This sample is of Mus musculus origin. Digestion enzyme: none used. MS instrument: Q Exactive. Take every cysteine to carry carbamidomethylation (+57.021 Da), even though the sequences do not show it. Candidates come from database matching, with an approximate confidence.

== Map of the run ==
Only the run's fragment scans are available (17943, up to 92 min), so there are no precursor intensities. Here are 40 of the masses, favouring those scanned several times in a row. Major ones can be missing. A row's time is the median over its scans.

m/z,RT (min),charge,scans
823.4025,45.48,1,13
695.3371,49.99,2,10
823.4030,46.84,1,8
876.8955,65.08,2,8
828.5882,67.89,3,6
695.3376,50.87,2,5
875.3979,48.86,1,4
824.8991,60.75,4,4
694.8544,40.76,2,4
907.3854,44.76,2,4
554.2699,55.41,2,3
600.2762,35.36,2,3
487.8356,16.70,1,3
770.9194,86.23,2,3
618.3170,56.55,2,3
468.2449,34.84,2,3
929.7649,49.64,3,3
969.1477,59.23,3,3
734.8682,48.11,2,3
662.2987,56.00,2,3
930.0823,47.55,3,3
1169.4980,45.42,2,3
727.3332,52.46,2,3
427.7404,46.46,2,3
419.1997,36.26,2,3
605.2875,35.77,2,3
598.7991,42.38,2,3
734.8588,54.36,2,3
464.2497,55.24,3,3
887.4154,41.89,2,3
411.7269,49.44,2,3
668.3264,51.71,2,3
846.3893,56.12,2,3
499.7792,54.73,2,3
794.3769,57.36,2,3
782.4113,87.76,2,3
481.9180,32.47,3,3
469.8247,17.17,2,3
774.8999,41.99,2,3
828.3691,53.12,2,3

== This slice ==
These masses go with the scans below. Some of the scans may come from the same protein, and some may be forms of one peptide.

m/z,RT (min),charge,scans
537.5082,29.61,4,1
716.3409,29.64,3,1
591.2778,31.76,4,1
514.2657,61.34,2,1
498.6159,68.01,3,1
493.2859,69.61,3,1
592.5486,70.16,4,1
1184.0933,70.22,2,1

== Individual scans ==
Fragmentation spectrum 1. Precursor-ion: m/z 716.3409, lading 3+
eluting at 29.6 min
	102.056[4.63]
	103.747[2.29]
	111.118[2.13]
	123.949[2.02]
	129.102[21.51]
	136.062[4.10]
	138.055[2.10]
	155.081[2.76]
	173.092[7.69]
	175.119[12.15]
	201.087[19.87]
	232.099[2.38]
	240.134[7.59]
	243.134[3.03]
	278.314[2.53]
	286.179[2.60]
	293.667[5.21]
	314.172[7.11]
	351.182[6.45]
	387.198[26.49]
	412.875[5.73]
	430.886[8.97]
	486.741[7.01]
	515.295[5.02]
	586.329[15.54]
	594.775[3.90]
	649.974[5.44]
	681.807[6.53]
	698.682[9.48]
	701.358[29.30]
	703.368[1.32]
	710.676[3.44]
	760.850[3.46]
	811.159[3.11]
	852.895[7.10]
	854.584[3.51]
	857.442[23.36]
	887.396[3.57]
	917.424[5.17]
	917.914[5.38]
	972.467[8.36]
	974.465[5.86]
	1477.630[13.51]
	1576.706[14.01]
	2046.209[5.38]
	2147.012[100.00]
Candidate: AELEKVDSSSEDGVDAKPDR, 0.99
Assigned peaks:
2147.012,prec
701.358,y6
387.198,y3
857.442,y8
201.087,b2
586.329,y5
1576.706,y15
1477.630,y14
175.119,y1
972.467,y9
173.092,a2
314.172,b3
852.895,y16++
486.741,y9++
681.807,y13++
351.182,y6++
293.667,y5++
917.424,y17++
515.295,y4
102.056,imm. E
594.775,y11++
710.676,prec-NH3+++
243.134,internal EL
286.179,a3

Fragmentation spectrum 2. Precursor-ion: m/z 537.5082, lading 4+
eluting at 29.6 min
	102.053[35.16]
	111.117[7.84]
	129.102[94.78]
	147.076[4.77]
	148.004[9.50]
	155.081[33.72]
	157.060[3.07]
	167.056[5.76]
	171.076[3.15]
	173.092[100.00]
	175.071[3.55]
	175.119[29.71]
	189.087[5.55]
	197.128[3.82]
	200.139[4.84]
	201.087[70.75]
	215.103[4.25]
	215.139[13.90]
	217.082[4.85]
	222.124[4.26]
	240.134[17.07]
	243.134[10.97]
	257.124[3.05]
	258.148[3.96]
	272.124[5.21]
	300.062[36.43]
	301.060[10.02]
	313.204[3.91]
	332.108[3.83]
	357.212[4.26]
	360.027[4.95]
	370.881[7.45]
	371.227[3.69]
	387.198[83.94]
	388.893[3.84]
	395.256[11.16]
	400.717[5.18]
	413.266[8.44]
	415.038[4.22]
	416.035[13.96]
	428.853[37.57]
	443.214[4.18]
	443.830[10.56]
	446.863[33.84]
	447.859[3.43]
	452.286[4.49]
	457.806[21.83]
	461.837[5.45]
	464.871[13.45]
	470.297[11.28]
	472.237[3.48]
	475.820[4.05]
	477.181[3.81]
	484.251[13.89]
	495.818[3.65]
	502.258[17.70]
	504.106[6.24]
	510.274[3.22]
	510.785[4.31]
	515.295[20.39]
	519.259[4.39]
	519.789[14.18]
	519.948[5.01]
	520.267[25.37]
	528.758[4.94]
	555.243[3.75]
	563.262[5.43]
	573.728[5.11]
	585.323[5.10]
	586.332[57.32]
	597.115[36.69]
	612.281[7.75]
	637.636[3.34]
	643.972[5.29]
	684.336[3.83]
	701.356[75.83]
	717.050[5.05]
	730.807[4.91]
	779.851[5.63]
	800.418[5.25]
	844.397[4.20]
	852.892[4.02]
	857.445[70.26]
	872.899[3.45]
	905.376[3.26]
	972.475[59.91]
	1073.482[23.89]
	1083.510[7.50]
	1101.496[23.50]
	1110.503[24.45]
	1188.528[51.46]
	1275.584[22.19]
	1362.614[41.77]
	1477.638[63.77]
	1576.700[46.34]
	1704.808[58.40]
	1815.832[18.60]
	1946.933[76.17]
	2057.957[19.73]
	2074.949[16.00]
The same neutral mass as scan 1, at another charge and at about the same time. Recurring here: scan 1's y3, y4, y5, y6, y8, y9, y14 and y15.
Candidate: AELEKVDSSSEDGVDAKPDR, 0.99
Assigned peaks:
173.092,a2
387.198,y3
1946.933,y18
701.356,y6
201.087,b2
857.445,y8
1477.638,y14
972.475,y9
1704.808,y16
586.332,y5
1576.700,y15
1362.614,y13
102.053,imm. E
175.119,y1
1275.584,y12
515.295,y4
2057.957,y19-H2O
1815.832,y17-H2O
215.139,internal EL-CO
470.297,internal LEKV
243.134,internal EL
1083.510,y10-H2O
779.851,y15-H2O++
189.087,internal SE-CO
800.418,y7
272.124,internal DGV
400.717,y7++
730.807,y14-NH3++
217.082,internal SE
200.139,internal AK
147.076,internal SS-CO
357.212,internal EKV
215.103,internal VD
844.397,y16-NH3++
443.214,b4
258.148,y4++
332.108,internal SED
684.336,y6-NH3
371.227,internal LEK
175.071,internal SS
472.237,internal EKVD
157.060,internal SS-H2O

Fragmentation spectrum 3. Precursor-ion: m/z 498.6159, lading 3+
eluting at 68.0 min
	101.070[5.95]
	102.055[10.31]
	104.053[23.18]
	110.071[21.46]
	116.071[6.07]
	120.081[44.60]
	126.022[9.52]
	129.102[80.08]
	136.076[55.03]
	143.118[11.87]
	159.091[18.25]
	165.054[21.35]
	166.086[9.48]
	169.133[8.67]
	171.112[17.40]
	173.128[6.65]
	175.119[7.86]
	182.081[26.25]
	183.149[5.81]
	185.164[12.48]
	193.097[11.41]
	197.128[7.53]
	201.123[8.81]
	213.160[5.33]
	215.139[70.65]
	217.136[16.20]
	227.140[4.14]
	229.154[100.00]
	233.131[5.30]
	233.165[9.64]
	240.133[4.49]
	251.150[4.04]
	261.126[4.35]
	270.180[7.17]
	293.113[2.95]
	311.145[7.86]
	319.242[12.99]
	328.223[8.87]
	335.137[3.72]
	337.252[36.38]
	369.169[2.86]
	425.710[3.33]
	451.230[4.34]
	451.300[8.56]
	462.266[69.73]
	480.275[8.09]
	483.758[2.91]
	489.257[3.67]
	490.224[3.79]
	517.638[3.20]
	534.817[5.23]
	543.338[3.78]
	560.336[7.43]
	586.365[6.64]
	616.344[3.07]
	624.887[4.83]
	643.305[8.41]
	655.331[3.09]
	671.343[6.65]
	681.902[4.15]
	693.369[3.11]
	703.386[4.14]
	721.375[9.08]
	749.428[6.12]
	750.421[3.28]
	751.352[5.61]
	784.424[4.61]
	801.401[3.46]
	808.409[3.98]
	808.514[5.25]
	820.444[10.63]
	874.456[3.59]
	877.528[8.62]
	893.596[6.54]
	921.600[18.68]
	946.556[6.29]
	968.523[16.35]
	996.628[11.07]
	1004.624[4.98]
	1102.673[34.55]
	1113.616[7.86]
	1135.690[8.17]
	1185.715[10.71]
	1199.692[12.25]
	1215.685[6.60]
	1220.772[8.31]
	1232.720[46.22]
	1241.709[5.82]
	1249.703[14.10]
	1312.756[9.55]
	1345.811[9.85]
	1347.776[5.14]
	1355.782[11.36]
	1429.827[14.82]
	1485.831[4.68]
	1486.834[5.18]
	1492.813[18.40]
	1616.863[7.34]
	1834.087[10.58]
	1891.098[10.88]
Candidate: MLM[+15.9949]PKKNRIAIY, 0.50; alternatively M[+15.9949]LMPKKNRIAIY, 0.45
Same sequence; the site is what is uncertain.
Assigned peaks (best match):
136.076,imm. Y
1102.673,y9
182.081,y1
104.053,imm. M
217.136,a2
1249.703,y10
1199.692,b10
1185.715,y10-CH4SO
1312.756,b11
877.528,y7
749.428,y6
681.902,y11++

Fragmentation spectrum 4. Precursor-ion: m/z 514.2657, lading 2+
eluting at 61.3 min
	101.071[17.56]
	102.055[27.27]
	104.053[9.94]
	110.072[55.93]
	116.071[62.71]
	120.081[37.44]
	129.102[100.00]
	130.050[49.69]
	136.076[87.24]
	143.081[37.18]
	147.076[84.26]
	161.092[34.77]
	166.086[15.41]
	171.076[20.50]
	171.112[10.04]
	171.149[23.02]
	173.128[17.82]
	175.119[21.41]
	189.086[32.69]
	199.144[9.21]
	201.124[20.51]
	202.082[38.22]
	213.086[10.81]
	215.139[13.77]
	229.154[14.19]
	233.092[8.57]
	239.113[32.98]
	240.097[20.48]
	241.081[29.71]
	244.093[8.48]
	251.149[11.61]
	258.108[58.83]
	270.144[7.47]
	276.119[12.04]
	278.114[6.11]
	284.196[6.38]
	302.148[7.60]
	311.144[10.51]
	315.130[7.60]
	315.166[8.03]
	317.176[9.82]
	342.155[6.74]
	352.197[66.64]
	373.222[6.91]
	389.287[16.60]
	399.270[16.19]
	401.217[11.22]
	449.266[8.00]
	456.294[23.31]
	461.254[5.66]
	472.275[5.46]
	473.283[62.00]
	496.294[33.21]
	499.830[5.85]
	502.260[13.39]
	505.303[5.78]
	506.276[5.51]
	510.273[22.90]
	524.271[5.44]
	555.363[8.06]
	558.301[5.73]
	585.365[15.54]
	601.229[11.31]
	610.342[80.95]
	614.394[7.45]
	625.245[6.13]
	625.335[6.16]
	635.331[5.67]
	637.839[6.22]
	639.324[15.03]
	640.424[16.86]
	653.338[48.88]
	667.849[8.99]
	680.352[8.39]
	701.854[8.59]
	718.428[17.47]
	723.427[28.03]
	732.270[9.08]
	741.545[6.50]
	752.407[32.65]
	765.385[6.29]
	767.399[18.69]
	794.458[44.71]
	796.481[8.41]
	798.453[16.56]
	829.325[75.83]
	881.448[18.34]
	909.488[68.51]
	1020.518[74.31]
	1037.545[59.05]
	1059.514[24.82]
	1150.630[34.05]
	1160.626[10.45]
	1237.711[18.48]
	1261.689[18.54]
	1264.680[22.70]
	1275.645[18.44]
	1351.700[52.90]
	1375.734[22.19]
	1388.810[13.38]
Candidate: THLPGFVEQ, 0.95
Assigned peaks:
147.076,y1
352.197,b3
258.108,y2-H2O
110.072,imm. H
130.050,y1-NH3
653.338,b6
120.081,imm. F
239.113,b2
752.407,b7
102.055,imm. E
881.448,b8
101.071,imm. Q
276.119,y2
401.217,internal PGFV
302.148,internal PGF
635.331,b6-H2O
506.276,b5

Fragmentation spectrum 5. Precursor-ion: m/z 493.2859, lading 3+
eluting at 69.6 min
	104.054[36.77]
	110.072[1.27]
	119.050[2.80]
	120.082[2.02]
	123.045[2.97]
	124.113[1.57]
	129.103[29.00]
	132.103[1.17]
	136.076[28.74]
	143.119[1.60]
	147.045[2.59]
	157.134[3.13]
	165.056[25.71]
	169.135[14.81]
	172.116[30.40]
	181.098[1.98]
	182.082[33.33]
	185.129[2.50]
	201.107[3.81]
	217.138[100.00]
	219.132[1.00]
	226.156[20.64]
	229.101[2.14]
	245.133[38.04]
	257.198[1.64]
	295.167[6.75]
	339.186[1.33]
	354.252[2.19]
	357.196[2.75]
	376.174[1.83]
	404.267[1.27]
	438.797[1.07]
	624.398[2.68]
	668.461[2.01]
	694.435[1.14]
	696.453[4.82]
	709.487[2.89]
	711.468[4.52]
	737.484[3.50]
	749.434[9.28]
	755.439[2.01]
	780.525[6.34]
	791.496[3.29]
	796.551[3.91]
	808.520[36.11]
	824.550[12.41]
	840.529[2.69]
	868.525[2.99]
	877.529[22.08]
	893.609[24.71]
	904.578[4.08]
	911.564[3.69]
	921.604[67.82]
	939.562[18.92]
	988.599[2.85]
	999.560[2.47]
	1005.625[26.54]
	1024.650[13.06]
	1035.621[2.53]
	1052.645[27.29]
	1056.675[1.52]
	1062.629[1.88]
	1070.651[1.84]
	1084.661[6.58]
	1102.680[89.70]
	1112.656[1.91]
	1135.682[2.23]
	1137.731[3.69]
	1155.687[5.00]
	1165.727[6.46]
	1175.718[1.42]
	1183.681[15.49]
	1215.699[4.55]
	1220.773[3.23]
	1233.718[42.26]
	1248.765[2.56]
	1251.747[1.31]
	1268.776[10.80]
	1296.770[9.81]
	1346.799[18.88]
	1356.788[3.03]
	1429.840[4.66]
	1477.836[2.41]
Candidate: MLMPKKNRIAIY, 0.99
Assigned peaks:
217.138,a2
1102.680,y9
1233.718,y10
245.133,b2
104.054,imm. M
182.082,y1
136.076,imm. Y
1005.625,y8
877.529,y7
226.156,internal PK
1346.799,y11
1183.681,b10
1268.776,a11
1296.770,b11
749.434,y6
295.167,y2
1155.687,a10
201.107,internal MP-CO
737.484,internal PKKNRI
157.134,internal IA-CO
988.599,y8-NH3
357.196,internal MPK
624.398,internal PKKNR
185.129,internal IA
999.560,b8
1477.836,prec
354.252,internal PKK
229.101,internal MP
1112.656,b9
376.174,b3
257.198,internal KK

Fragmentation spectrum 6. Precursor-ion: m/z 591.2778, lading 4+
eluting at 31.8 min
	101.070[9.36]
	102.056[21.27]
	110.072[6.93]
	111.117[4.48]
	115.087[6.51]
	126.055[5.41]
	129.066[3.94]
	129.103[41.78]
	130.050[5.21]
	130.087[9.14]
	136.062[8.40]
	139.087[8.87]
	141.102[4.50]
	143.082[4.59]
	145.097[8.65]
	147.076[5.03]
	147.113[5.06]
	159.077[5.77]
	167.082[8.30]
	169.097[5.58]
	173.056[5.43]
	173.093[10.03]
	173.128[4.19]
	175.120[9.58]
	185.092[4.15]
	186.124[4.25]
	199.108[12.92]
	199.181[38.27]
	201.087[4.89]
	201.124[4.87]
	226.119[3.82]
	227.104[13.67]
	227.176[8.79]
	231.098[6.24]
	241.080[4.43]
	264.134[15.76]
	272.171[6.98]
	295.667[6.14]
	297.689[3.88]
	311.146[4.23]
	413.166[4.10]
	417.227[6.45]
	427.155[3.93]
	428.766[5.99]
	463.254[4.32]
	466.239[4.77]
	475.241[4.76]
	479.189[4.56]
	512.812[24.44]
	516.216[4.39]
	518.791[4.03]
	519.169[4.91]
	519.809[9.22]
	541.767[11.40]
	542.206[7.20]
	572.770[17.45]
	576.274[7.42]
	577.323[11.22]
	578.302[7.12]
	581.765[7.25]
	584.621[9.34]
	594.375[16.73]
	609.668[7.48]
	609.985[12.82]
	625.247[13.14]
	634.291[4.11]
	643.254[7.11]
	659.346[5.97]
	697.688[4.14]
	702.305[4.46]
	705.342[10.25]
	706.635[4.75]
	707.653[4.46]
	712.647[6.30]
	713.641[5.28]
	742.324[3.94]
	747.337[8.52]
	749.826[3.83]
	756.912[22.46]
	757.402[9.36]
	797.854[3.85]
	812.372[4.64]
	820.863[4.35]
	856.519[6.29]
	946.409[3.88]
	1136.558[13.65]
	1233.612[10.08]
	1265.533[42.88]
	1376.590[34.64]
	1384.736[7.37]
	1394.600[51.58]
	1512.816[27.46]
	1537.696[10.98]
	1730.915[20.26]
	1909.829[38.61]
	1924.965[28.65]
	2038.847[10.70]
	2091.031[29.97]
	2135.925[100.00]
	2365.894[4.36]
Candidate: LLPEGEETVESDDDKDERASK, 0.99
Assigned peaks:
2135.925,y19
1394.600,y12
129.103,y1-H2O
1909.829,y17
199.181,a2
1376.590,y12-H2O
102.056,imm. E
2038.847,y18
705.342,y6
130.087,y1-NH3
227.176,b2
747.337,y13++
542.206,internal PEGEE
643.254,internal PEGEET
417.227,y7++
712.647,y19+++
295.667,y5++
147.113,y1
820.863,b15-NH3++
413.166,internal PEGE
946.409,y17-H2O++
797.854,y14++

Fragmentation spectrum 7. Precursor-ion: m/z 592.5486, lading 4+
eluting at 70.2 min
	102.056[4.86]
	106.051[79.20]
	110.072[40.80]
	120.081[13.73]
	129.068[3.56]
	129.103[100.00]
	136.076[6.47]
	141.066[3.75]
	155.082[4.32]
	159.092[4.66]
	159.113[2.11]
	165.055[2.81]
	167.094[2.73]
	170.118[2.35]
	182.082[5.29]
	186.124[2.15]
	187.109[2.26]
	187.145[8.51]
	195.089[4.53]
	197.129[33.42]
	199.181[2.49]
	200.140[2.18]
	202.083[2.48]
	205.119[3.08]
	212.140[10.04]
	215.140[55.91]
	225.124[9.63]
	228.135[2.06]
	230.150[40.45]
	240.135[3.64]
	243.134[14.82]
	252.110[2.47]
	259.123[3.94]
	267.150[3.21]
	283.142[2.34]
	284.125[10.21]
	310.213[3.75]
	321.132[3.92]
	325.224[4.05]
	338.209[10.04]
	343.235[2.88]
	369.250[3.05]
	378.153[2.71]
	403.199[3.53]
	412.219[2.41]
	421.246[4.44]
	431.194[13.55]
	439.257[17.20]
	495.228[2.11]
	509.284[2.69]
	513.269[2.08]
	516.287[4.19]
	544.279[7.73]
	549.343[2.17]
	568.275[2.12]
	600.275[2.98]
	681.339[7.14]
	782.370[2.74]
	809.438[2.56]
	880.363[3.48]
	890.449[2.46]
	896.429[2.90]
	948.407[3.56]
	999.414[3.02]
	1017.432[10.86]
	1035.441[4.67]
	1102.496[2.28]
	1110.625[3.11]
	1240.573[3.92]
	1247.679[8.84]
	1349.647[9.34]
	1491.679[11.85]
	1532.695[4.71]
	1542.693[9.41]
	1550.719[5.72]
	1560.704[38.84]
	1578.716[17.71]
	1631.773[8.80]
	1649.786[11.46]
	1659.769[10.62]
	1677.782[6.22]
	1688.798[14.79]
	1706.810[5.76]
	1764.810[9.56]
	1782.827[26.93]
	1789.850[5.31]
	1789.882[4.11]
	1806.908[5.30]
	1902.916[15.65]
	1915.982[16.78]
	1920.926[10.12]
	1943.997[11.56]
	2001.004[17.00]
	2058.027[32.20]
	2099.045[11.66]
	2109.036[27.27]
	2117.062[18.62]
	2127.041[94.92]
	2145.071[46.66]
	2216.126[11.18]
Candidate: ELLTKPGEFIHTNWTGHGGSVS, 0.90
Assigned peaks:
106.051,y1
215.140,a2
2145.071,b20-H2O
110.072,imm. H
2058.027,b19-H2O
1782.827,y17
439.257,b4-H2O
2001.004,b18-H2O
243.134,b2
120.081,imm. F
431.194,internal PGEF
1943.997,b17-H2O
284.125,internal PGE
338.209,b3-H2O
225.124,b2-H2O
1764.810,y17-H2O
1247.679,b11-H2O
544.279,internal PGEFI
681.339,internal PGEFIH
1806.908,b16-H2O
102.056,a1
159.092,imm. W
325.224,internal LTK-H2O
1110.625,b10-H2O
205.119,y2
600.275,y7
343.235,internal LTK
202.083,internal GGS
252.110,internal GHG
412.219,internal KPGE
1102.496,y11
187.109,y2-H2O

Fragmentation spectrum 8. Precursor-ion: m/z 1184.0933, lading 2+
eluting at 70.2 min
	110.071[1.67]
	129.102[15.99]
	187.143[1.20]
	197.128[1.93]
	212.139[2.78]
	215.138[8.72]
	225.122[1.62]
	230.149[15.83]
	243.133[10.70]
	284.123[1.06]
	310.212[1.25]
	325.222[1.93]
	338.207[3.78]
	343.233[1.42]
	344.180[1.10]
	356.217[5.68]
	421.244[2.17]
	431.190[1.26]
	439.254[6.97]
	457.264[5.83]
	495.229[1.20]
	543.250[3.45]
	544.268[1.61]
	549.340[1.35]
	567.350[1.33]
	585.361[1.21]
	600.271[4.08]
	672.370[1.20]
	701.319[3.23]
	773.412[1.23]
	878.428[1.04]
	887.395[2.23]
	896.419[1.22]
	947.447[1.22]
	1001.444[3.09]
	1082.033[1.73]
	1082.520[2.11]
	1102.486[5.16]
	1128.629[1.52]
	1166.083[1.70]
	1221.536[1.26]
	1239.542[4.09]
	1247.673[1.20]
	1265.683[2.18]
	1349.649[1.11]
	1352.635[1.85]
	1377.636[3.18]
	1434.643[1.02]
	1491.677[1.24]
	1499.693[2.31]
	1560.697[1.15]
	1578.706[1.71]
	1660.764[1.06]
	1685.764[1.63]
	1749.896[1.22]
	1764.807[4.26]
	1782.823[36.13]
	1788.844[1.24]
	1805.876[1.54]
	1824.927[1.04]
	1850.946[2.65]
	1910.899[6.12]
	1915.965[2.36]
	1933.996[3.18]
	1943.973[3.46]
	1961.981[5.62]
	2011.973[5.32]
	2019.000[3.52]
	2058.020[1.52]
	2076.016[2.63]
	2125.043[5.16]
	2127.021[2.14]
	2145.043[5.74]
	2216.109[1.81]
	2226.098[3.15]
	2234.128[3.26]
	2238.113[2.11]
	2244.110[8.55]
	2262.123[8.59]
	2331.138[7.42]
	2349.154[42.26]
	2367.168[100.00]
Same neutral mass as scan 7, at another charge and at about the same time. Shared peaks include scan 7's b2, y7, y11 and y17.
Candidate: ELLTKPGEFIHTNWTGHGGSVS, 0.99
Assigned peaks:
2367.168,prec
1782.823,y17
230.149,internal TK
243.133,b2
215.138,a2
2262.123,b21
2244.110,b21-H2O
439.254,b4-H2O
1910.899,y18
457.264,b4
2145.043,b20-H2O
356.217,b3
1961.981,b17
2011.973,y19
2125.043,y20
1102.486,y11
1764.807,y17-H2O
1239.542,y12
600.271,y7
338.207,b3-H2O
2019.000,b18
1943.973,b17-H2O
543.250,y6
2234.128,a21
701.319,y8
1933.996,a17
1001.444,y10
212.139,internal TK-H2O
2076.016,b19
1499.693,y14
887.395,y9
1265.683,b11
2238.113,y21
325.222,internal LTK-H2O
1352.635,y13
1082.033,b20++
110.071,imm. H
1685.764,y16
225.122,b2-H2O
2058.020,b19-H2O
1128.629,b10
343.233,internal LTK
567.350,b5-H2O
431.190,internal PGEF
1221.536,y12-H2O
947.447,y18-NH3++
1749.896,b15-H2O
585.361,b5
1247.673,b11-H2O
284.123,internal PGE
1824.927,b16

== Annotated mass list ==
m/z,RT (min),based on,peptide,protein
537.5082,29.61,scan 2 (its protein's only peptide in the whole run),AELEKVDSSSEDGVDAKPDR,Casp7 (rests on one peptide)
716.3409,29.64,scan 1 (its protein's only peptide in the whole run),AELEKVDSSSEDGVDAKPDR,Casp7 (rests on one peptide)
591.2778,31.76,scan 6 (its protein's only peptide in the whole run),LLPEGEETVESDDDKDERASK,UPF0690 protein C1orf52 homolog (Q9CWU4) (rests on one peptide)
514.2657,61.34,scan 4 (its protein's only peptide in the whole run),THLPGFVEQ,Prdx5 (rests on one peptide)
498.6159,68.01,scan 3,MLM[+15.9949]PKKNRIAIY (site uncertain),Rps10
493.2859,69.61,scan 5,MLMPKKNRIAIY,Rps10
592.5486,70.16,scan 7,ELLTKPGEFIHTNWTGHGGSVS,Pgd
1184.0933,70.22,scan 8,ELLTKPGEFIHTNWTGHGGSVS,Pgd